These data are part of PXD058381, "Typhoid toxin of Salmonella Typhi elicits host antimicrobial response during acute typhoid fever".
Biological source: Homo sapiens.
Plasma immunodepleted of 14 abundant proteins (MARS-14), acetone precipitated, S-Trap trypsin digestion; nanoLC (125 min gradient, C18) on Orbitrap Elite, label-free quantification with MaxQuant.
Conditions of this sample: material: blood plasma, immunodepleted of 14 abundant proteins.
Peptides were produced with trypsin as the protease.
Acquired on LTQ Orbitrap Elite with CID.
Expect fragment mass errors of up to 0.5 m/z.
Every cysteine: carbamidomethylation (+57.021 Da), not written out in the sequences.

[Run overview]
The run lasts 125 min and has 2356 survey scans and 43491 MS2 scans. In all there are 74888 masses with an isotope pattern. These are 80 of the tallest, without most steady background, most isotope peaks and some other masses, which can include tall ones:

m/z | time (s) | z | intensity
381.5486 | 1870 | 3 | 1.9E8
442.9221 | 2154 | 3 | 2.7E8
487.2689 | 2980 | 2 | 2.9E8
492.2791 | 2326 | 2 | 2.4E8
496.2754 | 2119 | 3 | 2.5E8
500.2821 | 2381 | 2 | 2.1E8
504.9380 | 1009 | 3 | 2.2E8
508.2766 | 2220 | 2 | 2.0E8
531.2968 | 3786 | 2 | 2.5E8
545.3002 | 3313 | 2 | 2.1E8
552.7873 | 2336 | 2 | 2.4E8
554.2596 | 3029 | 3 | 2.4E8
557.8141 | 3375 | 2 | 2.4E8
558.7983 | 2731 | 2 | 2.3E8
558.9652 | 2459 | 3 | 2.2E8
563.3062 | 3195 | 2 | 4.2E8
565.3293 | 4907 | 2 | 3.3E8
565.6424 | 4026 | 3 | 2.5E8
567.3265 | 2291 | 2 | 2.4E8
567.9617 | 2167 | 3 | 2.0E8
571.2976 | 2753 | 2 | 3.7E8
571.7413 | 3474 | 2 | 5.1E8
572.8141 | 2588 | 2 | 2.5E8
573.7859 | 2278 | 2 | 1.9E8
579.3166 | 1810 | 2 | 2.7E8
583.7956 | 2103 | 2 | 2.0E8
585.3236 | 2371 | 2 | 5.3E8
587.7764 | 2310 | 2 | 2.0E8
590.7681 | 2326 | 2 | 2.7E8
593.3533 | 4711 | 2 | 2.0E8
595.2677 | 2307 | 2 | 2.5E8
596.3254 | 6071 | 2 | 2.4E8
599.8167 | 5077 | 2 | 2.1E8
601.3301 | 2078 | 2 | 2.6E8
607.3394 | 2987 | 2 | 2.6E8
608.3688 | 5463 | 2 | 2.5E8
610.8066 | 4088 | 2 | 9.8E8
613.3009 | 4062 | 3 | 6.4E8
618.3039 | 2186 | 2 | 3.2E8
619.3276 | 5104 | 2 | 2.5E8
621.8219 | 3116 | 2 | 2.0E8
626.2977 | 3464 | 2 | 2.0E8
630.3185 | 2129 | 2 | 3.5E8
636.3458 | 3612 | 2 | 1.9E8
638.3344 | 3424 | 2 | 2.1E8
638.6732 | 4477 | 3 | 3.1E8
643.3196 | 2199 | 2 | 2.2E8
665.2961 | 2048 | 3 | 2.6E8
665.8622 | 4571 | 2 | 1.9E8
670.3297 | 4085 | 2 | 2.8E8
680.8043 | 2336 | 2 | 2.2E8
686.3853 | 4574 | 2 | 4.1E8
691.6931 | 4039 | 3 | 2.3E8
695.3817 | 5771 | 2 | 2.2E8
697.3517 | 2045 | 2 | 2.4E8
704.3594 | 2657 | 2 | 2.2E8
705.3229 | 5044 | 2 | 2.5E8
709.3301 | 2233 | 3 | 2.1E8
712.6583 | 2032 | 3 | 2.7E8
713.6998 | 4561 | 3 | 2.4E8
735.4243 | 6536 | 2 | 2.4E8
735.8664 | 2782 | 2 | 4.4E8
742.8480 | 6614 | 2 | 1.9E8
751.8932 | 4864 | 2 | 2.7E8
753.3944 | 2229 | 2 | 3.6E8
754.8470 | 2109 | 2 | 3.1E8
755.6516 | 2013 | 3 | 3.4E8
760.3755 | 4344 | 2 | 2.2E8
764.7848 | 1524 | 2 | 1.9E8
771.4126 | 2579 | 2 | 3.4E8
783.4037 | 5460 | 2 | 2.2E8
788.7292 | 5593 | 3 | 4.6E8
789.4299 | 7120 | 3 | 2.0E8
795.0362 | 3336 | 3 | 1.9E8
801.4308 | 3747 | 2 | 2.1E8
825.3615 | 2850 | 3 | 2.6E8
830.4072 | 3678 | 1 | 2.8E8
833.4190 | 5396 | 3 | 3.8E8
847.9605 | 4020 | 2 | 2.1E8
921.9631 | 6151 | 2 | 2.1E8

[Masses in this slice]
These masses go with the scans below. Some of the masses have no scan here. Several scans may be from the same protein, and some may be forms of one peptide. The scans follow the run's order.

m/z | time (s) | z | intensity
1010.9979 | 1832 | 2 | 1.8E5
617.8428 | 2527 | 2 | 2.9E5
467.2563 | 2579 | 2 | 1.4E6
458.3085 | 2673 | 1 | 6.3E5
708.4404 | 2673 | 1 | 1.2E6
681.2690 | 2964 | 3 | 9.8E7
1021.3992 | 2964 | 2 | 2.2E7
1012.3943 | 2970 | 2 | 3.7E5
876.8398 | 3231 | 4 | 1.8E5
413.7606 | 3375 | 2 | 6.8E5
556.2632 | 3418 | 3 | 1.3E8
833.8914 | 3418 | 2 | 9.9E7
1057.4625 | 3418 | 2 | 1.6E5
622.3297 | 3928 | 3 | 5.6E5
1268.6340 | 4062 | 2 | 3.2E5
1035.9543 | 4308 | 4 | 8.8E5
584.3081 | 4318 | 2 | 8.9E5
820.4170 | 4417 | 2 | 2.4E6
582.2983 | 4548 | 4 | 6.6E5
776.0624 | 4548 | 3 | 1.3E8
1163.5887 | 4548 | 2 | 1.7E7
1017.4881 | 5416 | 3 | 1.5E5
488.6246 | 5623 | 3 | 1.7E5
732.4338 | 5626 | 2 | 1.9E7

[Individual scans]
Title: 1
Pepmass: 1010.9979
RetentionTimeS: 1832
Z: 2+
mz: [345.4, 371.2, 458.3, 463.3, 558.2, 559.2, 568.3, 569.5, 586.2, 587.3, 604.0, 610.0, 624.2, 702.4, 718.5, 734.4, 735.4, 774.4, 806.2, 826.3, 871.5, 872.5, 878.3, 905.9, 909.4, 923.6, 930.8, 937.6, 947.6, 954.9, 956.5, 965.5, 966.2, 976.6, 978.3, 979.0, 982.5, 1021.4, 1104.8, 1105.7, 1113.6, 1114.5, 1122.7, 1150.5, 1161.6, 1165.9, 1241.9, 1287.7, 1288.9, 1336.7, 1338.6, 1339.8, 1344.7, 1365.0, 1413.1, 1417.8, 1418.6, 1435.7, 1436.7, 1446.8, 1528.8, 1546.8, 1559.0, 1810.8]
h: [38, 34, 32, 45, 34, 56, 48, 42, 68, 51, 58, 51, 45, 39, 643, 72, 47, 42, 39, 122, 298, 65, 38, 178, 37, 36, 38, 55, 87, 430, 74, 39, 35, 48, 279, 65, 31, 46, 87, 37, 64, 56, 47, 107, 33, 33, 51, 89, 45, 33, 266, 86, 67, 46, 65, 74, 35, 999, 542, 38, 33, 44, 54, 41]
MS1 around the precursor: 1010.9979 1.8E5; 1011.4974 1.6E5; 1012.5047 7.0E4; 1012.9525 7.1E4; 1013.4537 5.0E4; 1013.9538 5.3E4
Top candidate: IPCSQPPQIEHGTINSSR, 99%
Explained peaks: y4 (463.3); y7 (734.4); y8 (871.5); y10 (1113.6); y12 (1338.6); y13 (1435.7); y13++ (718.5); y15++ (826.3); y16 (1810.8); y16++ (905.9); y17++ (954.9); b3 (371.2); b4 (458.3); b5 (586.2); b9 (1021.4); b10 (1150.5); b11 (1287.7); b12 (1344.7); y9-H2O (982.5); y14-NH3 (1546.8); b5-H2O (568.3); y8 isotope (872.5); y10 isotope (1114.5); b11 isotope (1288.9); y12 isotope (1339.8); y13 isotope (1436.7)

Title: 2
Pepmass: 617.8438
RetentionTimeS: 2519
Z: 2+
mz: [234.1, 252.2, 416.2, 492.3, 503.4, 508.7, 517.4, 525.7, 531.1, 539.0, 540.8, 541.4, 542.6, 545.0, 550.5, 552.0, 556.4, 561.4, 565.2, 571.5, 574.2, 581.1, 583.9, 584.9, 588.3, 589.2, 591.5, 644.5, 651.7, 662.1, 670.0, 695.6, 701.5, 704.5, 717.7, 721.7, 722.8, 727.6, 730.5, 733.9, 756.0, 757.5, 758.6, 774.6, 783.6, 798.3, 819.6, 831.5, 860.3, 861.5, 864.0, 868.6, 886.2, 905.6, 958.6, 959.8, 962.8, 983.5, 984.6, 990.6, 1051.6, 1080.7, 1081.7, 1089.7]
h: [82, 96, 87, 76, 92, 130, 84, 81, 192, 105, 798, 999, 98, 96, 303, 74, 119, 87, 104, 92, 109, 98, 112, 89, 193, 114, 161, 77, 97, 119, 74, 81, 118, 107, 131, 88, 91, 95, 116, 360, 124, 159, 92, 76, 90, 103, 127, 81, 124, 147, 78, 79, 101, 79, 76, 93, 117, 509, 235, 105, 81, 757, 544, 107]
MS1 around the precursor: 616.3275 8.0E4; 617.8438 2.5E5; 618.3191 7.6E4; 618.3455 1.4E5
Top candidate: GPPPELLNGNVK, 99%
Explained peaks: y6 (644.5); y7 (757.5); y9 (983.5); y9++ (492.3); y10 (1080.7); y10++ (540.8); b3 (252.2); b6 (591.5); b7 (704.5); y8-H2O (868.6); b3-H2O (234.1); y7 isotope (758.6); y9 isotope (984.6); y10 isotope (1081.7)

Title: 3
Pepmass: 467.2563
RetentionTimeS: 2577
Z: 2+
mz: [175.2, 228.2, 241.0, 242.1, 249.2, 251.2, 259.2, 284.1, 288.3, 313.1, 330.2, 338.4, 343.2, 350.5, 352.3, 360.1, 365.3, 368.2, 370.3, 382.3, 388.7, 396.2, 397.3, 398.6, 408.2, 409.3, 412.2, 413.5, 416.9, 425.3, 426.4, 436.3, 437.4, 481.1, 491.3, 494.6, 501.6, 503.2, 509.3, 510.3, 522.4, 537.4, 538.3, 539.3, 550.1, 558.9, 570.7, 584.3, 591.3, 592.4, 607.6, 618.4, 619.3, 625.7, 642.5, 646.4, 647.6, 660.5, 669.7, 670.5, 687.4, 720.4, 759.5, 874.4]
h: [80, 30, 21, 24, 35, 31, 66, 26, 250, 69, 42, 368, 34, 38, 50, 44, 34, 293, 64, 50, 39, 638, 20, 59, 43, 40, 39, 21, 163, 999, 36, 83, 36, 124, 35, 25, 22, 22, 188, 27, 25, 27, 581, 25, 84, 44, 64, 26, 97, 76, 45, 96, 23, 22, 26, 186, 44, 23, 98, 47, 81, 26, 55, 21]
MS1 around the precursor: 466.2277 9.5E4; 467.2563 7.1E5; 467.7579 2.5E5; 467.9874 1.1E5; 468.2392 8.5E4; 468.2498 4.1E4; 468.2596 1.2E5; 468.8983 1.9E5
Top candidate: [Gln->pyro-Glu]-QHFLHLR, 95%
Explained peaks: y1 (175.2); y2 (288.3); y3 (425.3); y4 (538.3); b2 (249.2); b3 (396.2); b4 (509.3); b5 (646.4); b6 (759.5); b4-H2O (491.3); a3 (368.2); a5 (618.4); b3 isotope (397.3); y3 isotope (426.4); b4 isotope (510.3); y4 isotope (539.3)

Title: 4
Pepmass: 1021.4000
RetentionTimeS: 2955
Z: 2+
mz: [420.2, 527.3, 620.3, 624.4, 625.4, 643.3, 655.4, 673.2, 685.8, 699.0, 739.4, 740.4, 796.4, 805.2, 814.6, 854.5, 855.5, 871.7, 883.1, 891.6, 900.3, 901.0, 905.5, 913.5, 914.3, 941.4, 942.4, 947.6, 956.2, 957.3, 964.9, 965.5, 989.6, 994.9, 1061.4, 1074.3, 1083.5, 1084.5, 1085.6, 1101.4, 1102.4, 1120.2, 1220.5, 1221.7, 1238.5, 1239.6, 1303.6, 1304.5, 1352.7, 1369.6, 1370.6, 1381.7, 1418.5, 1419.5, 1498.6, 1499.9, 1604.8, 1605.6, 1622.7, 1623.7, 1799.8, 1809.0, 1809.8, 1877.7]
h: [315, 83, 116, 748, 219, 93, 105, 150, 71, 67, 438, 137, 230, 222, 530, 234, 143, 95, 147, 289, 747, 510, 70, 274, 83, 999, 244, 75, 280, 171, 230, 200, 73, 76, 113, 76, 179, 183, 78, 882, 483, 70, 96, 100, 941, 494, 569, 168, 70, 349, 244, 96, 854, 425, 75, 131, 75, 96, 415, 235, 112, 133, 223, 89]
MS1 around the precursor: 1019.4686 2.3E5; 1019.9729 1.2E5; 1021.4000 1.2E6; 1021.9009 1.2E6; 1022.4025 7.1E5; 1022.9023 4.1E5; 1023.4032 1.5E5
Top candidate: IEGDEEMHCSDDGFWSK, 99%
Explained peaks: y3 (420.2); y5 (624.4); y6 (739.4); y7 (854.5); y8 (941.4); y10 (1238.5); y11 (1369.6); y12 (1498.6); y13++ (814.6); y14++ (871.7); y15 (1799.8); y15++ (900.3); y16++ (964.9); b6 (673.2); b11 (1303.6); b12 (1418.5); b14 (1622.7); y9-NH3 (1084.5); y10-H2O (1220.5); y11-NH3 (1352.7); y15-H2O++ (891.6); b5-NH3 (527.3); b6-H2O (655.4); b14-H2O (1604.8); b16-H2O (1877.7); a8 (913.5); y9-H2O or b9-H2O (1083.5); y9 or b9 (1101.4); y5 isotope (625.4); y6 isotope (740.4); y7 isotope (855.5); y8 isotope (942.4); y9-NH3 isotope (1085.6); y10 isotope (1239.6); b11 isotope (1304.5); y11 isotope (1370.6); b12 isotope (1419.5); b14 isotope (1623.7)

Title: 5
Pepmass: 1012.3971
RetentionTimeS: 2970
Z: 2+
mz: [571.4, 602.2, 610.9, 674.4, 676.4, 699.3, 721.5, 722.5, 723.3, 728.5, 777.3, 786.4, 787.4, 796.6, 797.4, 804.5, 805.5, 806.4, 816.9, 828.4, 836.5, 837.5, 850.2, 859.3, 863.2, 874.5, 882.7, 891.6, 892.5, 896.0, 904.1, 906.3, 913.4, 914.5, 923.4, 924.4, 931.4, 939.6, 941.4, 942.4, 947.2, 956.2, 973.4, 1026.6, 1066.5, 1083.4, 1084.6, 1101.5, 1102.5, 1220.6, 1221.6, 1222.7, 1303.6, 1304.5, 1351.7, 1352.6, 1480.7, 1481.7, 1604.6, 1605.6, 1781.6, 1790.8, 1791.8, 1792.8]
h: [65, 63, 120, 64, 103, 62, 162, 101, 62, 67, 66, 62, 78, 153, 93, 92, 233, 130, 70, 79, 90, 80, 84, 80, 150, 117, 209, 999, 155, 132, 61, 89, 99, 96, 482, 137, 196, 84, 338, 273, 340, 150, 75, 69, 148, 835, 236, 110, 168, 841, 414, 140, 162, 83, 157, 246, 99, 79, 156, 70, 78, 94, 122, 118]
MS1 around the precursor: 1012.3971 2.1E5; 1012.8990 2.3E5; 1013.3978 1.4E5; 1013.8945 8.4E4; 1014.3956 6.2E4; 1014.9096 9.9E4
Compared with scan 4, the neutral mass is about 18.01 Da lighter. The peaks in common include that scan's b11. Moved by the same mass: scan 4's b14 to 1604.6, y6 to 721.5, y7 to 836.5, y8 to 923.4, y10 to 1220.6.
Top candidate: IEGDEEMHCSDD[Dehydrated]GFWSK, 80% or anything else, 20%
Explained peaks: y6 (721.5); y7 (836.5); y8 (923.4); y9 (1083.4); y10 (1220.6); y10++ (610.9); y11 (1351.7); y11++ (676.4); y12 (1480.7); y13++ (805.5); y14++ (863.2); y15 (1781.6); y15++ (891.6); b7 (804.5); b8 (941.4); b9 (1101.5); b11 (1303.6); b14 (1604.6); b15 (1790.8); b15++ (896.0); b16++ (939.6); y9-NH3 (1066.5); y13-H2O++ (796.6); b7-H2O (786.4); b7-NH3 (787.4); a8 (913.4); y8 isotope (924.4); y9 isotope (1084.6); y10 isotope (1221.6); b11 isotope (1304.5); y12 isotope (1481.7); b14 isotope (1605.6); b15 isotope (1791.8)

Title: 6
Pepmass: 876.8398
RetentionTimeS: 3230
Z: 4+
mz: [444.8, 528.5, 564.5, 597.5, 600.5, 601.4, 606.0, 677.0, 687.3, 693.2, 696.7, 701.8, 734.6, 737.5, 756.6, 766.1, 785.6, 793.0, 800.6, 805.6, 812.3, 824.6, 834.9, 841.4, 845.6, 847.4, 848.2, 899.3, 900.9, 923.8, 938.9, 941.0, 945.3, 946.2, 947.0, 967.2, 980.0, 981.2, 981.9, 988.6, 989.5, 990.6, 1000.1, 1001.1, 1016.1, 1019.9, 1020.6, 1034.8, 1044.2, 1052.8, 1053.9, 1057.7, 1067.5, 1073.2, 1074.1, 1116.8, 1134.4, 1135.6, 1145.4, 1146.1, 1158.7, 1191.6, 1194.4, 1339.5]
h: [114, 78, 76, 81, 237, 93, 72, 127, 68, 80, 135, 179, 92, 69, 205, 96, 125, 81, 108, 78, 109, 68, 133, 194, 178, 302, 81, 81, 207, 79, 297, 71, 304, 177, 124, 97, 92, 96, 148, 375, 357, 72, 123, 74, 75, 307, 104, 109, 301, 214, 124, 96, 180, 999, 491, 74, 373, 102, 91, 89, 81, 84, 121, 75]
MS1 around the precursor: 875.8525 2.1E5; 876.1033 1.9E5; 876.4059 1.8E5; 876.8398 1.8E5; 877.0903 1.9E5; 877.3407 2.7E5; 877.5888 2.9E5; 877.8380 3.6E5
Top candidate: CQCDELCSYYQSCCTDYTAECKPQVTR + a sodium ion in place of a proton (+21.982 Da) (site open), 40% or anything else, 60%
Explained peaks: y5 (600.5); y7++ (444.8); y11++ (677.0); y12++ (734.6); y15++ (945.3); y16++ (988.6); y17++ (1052.8); y18++ (1134.4); y18+++ (756.6); y21++ (1339.5); y23+++ (981.2); y25+++ (1073.2); b17++ (1158.7); a5 (687.3); y5 isotope (601.4)

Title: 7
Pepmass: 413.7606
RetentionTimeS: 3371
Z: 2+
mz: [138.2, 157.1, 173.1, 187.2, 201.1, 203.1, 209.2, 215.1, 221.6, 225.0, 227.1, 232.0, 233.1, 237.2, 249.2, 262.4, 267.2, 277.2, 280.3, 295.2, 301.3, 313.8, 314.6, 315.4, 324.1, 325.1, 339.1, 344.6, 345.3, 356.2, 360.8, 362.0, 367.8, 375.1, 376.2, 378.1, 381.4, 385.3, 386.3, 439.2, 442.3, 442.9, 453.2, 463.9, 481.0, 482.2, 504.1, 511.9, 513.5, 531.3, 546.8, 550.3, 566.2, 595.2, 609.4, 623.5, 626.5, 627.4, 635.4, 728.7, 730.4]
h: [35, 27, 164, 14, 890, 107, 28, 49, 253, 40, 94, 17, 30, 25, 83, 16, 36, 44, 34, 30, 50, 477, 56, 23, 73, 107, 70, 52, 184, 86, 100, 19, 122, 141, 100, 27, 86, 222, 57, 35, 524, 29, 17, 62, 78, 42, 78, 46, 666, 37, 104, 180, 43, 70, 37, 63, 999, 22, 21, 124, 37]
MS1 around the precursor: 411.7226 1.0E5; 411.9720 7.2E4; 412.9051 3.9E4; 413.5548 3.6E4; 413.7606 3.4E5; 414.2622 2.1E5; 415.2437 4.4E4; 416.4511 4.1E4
Top candidate: SLLAPLGR, 99%
Explained peaks: y3 (345.3); y4 (442.3); y4++ (221.6); y5 (513.5); y6 (626.5); y6++ (313.8); b2 (201.1); b4 (385.3); y2-NH3 (215.1); a2 (173.1); b4 isotope (386.3); y6 isotope (627.4)

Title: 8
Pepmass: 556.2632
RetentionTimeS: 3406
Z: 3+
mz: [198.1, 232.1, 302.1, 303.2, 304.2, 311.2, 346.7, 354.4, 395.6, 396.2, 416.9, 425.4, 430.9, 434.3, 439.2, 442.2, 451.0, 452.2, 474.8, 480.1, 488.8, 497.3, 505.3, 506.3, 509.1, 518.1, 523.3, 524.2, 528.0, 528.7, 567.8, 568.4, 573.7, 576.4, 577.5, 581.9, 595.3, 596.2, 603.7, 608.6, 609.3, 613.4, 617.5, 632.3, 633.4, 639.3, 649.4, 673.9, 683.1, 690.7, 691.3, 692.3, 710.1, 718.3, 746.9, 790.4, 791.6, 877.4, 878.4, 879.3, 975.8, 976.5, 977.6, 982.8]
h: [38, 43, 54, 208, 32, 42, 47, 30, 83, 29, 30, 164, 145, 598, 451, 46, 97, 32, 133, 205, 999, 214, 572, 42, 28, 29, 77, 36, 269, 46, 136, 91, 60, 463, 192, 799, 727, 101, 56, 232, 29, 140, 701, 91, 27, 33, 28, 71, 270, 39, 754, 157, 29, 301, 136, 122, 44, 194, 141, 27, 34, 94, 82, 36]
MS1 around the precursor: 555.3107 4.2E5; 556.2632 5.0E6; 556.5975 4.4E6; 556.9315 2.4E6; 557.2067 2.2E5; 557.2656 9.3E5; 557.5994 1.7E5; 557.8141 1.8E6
Top candidate: DWHGVPGQVDAAMAGR, 99%
Explained peaks: y2 (232.1); y3 (303.2); y4 (434.3); y5 (505.3); y6 (576.4); y7 (691.3); y8 (790.4); y8++ (395.6); b2 (302.1); b5 (595.3); b8 (877.4); b9 (976.5); b11++ (581.9); b12++ (617.5); b13++ (683.1); b14++ (718.3); b15++ (746.9); y11-H2O++ (528.0); b3 or b8++ (439.2); y5 isotope (506.3); y6 isotope (577.5); b5 isotope (596.2); y8 isotope (791.6)

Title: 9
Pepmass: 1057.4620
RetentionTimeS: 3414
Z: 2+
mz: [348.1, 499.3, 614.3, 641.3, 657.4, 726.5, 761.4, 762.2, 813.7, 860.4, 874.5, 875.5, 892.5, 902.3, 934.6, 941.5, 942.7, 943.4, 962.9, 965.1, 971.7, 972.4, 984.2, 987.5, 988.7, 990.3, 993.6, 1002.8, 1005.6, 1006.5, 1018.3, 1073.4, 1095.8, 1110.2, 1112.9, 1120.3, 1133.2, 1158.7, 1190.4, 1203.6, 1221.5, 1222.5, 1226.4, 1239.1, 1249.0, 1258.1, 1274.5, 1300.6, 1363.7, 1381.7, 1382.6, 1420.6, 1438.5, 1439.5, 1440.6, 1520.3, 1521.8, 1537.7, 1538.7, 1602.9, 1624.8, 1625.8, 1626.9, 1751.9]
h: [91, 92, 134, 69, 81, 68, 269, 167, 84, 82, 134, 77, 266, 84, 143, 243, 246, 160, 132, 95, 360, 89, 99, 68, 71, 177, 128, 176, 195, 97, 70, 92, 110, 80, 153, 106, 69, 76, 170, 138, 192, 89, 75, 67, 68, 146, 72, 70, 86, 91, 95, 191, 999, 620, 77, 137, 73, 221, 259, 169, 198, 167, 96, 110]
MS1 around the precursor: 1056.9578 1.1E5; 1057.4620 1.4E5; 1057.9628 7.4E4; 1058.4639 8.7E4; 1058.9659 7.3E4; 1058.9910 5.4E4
Top candidate: GNGPYSVGCTDLMFDHTNK as its M+1 isotope, 99%
Explained peaks: y4 (499.3); y5 (614.3); y6 (761.4); y8 (1005.6); y9 (1120.3); y11 (1381.7); y12 (1438.5); y13 (1537.7); y14 (1624.8); y17++ (971.7); b10 (993.6); b16 (1751.9); b18++ (984.2); y8-H2O (987.5); y11-H2O (1363.7); y12-H2O (1420.6); b7-H2O (657.4); b9-H2O or y7-H2O (874.5); y7 or b9 (892.5); b12-H2O or y10-H2O (1203.6); b12 or y10 (1221.5); y6 isotope (762.2); y8 isotope (1006.5); y11 isotope (1382.6); y12 isotope (1439.5); y13 isotope (1538.7); y14 isotope (1625.8)

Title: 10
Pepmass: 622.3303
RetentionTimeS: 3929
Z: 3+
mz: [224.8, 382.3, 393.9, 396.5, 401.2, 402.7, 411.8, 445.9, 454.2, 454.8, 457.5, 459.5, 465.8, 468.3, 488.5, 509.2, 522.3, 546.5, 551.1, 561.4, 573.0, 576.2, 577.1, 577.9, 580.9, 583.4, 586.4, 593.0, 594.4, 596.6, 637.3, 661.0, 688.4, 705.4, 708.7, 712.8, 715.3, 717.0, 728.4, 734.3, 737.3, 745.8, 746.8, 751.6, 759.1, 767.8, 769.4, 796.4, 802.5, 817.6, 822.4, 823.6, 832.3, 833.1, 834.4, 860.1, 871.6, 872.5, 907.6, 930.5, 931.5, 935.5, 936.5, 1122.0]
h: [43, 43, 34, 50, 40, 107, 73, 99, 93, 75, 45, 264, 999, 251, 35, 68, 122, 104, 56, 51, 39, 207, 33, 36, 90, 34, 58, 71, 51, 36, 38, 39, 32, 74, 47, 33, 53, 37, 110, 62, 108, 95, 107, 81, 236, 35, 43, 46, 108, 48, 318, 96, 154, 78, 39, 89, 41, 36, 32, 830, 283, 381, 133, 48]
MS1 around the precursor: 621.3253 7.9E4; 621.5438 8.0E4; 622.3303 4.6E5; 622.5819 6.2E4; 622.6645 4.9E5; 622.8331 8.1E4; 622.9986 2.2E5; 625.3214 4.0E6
Top candidate: IHGVWTQLPQCVAIDK, 99%
Explained peaks: y6 (705.4); y8 (930.5); y8++ (465.8); y9++ (522.3); y10++ (586.4); b7 (822.4); b7++ (411.8); b8 (935.5); b8++ (468.3); b10++ (580.9); b11++ (661.0); b13++ (745.8); b14++ (802.5); b15++ (860.1); y6-NH3 (688.4); b13-NH3++ or b13-H2O++ (737.3); b7 isotope (823.6); y8 isotope (931.5); b8 isotope (936.5)

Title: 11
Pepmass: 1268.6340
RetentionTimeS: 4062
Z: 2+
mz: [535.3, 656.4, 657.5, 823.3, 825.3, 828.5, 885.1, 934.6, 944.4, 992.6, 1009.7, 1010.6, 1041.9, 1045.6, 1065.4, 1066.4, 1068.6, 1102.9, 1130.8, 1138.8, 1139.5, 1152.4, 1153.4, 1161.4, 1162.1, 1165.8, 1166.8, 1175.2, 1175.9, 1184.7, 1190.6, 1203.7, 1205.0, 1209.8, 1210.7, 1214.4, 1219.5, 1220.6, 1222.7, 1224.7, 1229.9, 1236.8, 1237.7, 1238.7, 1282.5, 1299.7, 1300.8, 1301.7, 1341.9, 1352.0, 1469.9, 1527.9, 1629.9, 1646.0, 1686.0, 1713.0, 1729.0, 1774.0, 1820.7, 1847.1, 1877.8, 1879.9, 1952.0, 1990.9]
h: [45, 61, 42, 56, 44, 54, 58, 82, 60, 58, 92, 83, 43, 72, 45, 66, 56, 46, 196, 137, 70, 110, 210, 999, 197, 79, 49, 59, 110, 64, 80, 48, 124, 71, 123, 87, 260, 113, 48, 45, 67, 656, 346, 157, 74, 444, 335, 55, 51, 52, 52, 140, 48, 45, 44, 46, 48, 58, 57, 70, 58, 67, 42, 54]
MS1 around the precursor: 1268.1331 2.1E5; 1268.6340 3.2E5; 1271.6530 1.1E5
Top candidate: VDRDVAPGTLCDVAGWGIVNHAGR as its M+1 isotope, 90%
Explained peaks: y9 (1009.7); y12 (1236.8); y18 (1879.9); y22++ (1161.4); b6 (656.4); b11 (1184.7); b12 (1299.7); b14 (1469.9); b16 (1713.0); y9-NH3 (992.6); y22-H2O++ (1152.4); b12-NH3 (1282.5); y12 isotope (1237.7); b12 isotope (1300.8)

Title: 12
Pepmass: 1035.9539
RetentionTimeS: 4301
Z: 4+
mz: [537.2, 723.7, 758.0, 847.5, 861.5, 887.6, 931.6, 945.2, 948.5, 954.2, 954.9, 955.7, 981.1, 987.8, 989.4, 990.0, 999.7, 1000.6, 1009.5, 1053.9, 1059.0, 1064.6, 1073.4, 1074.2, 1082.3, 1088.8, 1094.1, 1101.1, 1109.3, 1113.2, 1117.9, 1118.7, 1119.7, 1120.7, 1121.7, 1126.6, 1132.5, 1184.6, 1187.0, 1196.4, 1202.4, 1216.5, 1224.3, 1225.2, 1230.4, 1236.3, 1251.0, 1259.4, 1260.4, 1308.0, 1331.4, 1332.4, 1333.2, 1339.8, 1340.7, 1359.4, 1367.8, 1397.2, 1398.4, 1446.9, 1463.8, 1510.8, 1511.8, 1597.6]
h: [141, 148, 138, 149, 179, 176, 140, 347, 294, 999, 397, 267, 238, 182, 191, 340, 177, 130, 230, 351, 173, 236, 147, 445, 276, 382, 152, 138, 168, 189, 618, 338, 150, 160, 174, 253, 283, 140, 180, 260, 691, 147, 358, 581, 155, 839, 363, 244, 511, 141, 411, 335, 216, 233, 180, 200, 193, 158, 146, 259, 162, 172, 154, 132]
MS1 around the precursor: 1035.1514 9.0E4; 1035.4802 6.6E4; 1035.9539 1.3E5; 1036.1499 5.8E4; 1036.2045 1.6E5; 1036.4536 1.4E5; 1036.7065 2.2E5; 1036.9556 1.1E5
Top candidate: QLYDHMIDDSMICAGNLQKPGQDTCQGDSGGPLTCEK as its M+1 isotope, 80% or anything else, 20%
Explained peaks: y4 (537.2); y8 (861.5); y9 (948.5); y11 (1120.7); y18++ (954.2); y20++ (1082.3); y23++ (1224.3); y24++ (1259.4); y25++ (1339.8); b14++ (847.5); b17++ (989.4); b18++ (1053.9); b19++ (1117.9); b25++ (1446.9); b26++ (1510.8); b29+++ (1094.1)

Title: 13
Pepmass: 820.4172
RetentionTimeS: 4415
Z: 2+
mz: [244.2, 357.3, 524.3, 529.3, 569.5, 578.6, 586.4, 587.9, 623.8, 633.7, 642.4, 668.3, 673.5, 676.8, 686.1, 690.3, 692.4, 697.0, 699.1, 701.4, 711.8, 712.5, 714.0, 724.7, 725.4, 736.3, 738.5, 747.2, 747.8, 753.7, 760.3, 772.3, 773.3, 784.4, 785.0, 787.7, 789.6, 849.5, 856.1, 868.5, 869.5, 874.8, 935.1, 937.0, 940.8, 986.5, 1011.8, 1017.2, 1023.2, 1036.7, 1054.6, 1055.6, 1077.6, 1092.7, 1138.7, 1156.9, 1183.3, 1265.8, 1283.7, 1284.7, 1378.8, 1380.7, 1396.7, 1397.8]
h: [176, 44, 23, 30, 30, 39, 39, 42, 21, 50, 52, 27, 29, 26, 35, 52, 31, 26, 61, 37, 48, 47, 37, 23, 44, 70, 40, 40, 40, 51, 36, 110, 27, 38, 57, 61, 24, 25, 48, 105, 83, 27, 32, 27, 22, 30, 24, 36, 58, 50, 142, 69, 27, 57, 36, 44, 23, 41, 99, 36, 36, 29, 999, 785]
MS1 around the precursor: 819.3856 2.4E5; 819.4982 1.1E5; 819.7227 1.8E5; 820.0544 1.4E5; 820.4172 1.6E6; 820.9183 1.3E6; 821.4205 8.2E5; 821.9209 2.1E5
Top candidate: SITCIHGVWTQLPQ, 99%
Explained peaks: y2 (244.2); y3 (357.3); y5 (586.4); y6 (772.3); b6 (712.5); b8 (868.5); b9 (1054.6); b11 (1283.7); b12 (1396.7); b12-H2O (1378.8); y6 isotope (773.3); b9 isotope (1055.6); b11 isotope (1284.7); b12 isotope (1397.8)

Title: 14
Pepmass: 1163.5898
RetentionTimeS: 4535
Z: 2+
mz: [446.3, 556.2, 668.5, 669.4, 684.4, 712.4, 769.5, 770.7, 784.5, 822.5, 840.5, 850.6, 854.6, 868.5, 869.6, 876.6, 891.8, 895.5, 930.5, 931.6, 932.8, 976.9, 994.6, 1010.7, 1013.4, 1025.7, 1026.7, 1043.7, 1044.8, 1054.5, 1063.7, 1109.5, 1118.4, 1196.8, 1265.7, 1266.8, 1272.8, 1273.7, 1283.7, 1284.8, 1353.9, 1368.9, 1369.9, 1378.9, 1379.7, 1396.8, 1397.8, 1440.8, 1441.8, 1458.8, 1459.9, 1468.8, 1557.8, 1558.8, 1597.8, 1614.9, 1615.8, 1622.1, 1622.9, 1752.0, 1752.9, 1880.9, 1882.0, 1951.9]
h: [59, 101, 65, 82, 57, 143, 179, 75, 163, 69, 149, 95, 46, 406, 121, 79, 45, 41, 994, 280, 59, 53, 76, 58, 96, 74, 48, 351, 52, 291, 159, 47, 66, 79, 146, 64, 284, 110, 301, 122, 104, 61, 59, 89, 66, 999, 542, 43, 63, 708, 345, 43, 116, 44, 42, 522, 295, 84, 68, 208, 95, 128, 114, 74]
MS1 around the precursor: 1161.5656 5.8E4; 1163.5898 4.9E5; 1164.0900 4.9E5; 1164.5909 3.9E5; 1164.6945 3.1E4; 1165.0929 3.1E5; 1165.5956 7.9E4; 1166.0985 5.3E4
Relative to scan 10, the neutral mass is about 461.20 Da heavier. Recurring here: scan 10's y8. Moved by the same mass: scan 10's b7 to 1283.7 (b11 here), b8 to 1396.8 (b12 here).
Top candidate: SITCIHGVWTQLPQCVAIDK, 99%
Explained peaks: y4 (446.3); y8 (930.5); y9 (1043.7); y11 (1272.8); y12 (1458.8); y13 (1557.8); y14 (1614.9); y15 (1752.0); y15++ (876.6); y17++ (1013.4); y18++ (1063.7); b6 (712.4); b7 (769.5); b8 (868.5); b9 (1054.5); b11 (1283.7); b12 (1396.8); b14 (1622.1); b16 (1880.9); b17 (1951.9); y9-H2O (1025.7); y12-H2O (1440.8); y12-NH3 (1441.8); y14-NH3 (1597.8); b8-H2O (850.6); b11-H2O (1265.7); a6 (684.4); a8 (840.5); b7 isotope (770.7); b8 isotope (869.6); y8 isotope (931.6); y9 isotope (1044.8); b11-H2O isotope (1266.8); y11 isotope (1273.7); b11 isotope (1284.8); b12 isotope (1397.8); y12 isotope (1459.9); y13 isotope (1558.8); y14 isotope (1615.8); b14 isotope (1622.9); y15 isotope (1752.9); b16 isotope (1882.0)

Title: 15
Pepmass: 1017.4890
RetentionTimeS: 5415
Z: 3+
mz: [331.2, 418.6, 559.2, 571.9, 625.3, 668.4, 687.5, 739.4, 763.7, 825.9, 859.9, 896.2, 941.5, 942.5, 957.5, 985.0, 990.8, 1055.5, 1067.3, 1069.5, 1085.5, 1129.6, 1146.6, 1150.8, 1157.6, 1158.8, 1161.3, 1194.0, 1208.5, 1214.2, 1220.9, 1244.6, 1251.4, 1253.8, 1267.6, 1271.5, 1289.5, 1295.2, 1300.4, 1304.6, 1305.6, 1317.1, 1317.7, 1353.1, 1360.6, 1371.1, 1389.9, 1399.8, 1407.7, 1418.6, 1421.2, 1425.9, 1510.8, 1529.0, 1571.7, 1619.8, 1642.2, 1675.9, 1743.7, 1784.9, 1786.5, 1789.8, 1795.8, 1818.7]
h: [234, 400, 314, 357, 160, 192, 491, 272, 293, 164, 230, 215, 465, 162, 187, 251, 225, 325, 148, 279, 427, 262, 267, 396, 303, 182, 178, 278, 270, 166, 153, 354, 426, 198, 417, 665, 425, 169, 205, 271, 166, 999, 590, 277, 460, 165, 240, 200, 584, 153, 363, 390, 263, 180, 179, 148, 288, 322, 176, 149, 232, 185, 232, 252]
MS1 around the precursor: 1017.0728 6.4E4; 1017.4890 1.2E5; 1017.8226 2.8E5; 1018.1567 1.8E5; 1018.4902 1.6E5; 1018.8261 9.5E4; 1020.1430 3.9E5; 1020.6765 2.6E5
Top candidate: unknown

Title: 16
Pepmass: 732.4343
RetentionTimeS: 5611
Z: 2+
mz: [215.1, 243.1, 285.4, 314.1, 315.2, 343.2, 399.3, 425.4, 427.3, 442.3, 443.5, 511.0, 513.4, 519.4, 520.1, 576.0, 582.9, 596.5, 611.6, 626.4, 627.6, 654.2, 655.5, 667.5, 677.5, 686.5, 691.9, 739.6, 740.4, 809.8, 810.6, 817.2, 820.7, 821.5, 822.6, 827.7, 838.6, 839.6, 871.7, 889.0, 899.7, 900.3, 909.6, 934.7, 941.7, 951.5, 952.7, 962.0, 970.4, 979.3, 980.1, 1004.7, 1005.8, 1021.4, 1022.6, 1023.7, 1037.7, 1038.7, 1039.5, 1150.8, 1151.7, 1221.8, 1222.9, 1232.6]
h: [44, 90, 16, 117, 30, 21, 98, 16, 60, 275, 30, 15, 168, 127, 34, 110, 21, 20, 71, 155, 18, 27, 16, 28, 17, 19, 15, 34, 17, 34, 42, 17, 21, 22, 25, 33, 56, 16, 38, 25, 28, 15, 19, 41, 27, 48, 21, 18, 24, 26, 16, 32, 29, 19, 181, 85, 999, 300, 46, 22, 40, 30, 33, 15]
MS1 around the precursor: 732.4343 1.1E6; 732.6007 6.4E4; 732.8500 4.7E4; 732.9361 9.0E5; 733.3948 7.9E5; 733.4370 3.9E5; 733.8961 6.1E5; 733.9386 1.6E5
Against scan 7, this peptide measures about 637.35 Da heavier. The peaks in common include scan 7's y4, y5 and y6. Shifted by that mass: scan 7's b2 to 838.6 (b8 here), b4 to 1022.6 (b10 here).
Top candidate: LEALPNSLLAPLGR, 99%
Explained peaks: y4 (442.3); y5 (513.4); y6 (626.4); y7 (739.6); y10 (1037.7); y10++ (519.4); y11 (1150.8); y11++ (576.0); y12 (1221.8); y12++ (611.6); b2 (243.1); b3 (314.1); b4 (427.3); b8 (838.6); b9 (951.5); b10 (1022.6); b8-NH3 (821.5); b10-H2O (1004.7); a4 (399.3); a8 (810.6); y4 isotope (443.5); y6 isotope (627.6); y7 isotope (740.4); b8 isotope (839.6); b9 isotope (952.7); b10 isotope (1023.7); y10 isotope (1038.7)

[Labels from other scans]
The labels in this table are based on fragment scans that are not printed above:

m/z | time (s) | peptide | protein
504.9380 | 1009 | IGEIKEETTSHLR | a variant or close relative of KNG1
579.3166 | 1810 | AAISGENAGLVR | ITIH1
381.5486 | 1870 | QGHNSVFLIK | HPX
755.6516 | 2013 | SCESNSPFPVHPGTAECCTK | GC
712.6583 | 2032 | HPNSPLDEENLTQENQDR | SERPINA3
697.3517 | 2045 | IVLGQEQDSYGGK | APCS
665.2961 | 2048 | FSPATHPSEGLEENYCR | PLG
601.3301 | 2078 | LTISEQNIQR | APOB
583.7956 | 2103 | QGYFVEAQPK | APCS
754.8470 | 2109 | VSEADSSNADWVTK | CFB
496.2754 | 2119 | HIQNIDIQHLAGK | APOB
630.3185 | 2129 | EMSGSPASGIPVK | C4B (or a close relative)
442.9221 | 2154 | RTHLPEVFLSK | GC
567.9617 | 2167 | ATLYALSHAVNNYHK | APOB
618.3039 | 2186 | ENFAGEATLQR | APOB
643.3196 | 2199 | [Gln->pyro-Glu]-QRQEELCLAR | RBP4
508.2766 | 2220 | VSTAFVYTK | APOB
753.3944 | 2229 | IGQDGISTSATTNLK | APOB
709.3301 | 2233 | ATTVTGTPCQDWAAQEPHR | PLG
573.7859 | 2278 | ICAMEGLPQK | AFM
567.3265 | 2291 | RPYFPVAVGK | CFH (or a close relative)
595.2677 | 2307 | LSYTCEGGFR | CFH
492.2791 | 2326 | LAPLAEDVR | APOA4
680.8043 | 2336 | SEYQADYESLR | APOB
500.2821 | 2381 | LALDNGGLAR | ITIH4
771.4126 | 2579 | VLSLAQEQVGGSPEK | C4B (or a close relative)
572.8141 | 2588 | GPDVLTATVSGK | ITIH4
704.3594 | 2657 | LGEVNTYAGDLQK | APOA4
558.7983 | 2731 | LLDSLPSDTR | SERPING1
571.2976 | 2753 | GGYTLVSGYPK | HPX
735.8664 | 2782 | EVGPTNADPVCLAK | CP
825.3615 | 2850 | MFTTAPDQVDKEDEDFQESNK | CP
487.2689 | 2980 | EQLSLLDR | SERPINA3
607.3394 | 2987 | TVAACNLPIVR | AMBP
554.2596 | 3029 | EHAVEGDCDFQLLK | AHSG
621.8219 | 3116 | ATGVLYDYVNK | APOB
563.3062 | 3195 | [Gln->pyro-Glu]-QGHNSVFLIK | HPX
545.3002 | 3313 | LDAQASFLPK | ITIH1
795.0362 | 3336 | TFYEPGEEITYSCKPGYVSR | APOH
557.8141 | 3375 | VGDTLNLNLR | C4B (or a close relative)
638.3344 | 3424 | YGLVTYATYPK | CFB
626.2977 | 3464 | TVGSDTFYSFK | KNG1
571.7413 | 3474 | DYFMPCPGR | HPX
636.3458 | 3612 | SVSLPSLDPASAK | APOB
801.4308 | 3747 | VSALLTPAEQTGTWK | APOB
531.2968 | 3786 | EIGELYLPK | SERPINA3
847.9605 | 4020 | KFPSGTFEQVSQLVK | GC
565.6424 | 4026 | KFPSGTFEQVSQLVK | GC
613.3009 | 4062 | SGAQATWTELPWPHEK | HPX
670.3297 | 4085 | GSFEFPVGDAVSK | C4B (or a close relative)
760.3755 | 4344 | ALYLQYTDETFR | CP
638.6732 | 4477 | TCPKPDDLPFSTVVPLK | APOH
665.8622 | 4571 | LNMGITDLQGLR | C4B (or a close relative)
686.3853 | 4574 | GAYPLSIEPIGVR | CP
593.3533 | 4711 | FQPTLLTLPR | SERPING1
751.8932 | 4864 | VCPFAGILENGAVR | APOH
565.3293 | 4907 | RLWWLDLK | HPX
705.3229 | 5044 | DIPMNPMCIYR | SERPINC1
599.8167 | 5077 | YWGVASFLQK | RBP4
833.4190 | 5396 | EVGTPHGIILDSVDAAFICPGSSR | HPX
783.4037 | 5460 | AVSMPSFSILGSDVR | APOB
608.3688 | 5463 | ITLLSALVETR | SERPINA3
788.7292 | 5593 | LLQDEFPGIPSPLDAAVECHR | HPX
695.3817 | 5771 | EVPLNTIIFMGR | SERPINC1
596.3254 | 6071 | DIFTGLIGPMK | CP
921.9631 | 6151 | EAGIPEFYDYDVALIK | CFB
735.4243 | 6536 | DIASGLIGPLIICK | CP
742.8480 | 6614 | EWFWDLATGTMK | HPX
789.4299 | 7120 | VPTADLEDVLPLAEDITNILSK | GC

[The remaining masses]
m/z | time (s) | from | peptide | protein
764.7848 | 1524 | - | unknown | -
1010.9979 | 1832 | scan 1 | IPCSQPPQIEHGTINSSR | CFH
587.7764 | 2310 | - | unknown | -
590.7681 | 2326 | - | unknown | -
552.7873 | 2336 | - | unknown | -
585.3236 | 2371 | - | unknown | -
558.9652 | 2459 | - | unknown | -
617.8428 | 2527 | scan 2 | GPPPELLNGNVK | CFH
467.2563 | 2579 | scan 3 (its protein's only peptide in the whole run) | [Gln->pyro-Glu]-QHFLHLR | MYO9A (rests on one peptide)
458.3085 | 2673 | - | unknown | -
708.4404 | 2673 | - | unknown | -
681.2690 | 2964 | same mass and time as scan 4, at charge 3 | IEGDEEMHCSDDGFWSK | CFH
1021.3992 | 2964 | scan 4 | IEGDEEMHCSDDGFWSK | CFH
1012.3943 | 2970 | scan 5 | IEGDEEMHCSDD[Dehydrated]GFWSK (uncertain) | CFH, if the peptide is right
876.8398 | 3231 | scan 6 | CQCDELCSYYQSCCTDYTAECKPQVTR with a sodium ion in place of a proton (+21.982 Da); the site is not settled (only a guess) | VTN, if the peptide is right
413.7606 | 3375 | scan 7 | SLLAPLGR | IGFALS
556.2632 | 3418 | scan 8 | DWHGVPGQVDAAMAGR | VTN
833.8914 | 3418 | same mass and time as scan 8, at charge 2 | DWHGVPGQVDAAMAGR | VTN
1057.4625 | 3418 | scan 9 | GNGPYSVGCTDLMFDHTNK as its M+1 isotope | PLA2G7
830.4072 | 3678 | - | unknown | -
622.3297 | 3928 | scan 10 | IHGVWTQLPQCVAIDK | CFH
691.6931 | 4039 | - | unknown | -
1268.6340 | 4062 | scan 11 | VDRDVAPGTLCDVAGWGIVNHAGR as its M+1 isotope | CFD
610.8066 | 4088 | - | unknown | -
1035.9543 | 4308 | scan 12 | QLYDHMIDDSMICAGNLQKPGQDTCQGDSGGPLTCEK as its M+1 isotope (uncertain) | HABP2, if the peptide is right
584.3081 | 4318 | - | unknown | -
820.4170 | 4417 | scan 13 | SITCIHGVWTQLPQ | CFH
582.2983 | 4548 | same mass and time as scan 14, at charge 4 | SITCIHGVWTQLPQCVAIDK | CFH
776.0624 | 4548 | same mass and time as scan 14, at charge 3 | SITCIHGVWTQLPQCVAIDK | CFH
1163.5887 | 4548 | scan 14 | SITCIHGVWTQLPQCVAIDK | CFH
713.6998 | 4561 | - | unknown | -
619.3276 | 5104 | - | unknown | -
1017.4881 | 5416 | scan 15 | unknown | -
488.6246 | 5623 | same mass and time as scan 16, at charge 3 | LEALPNSLLAPLGR | IGFALS
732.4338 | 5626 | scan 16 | LEALPNSLLAPLGR | IGFALS

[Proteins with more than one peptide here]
- Scans 1, 2, 4, 10, 13 and 14: 6 peptides of Complement factor H (CFH, P08603). These scans cover residues 184-200, 631-642, 730-749 and 868-885 of its 1231 residues. Scan 5 may belong here too.
- Scans 7 and 16: 2 peptides of Insulin-like growth factor-binding protein complex acid labile subunit (IGFALS, P35858). These scans cover residues 494-507 of its 605 residues.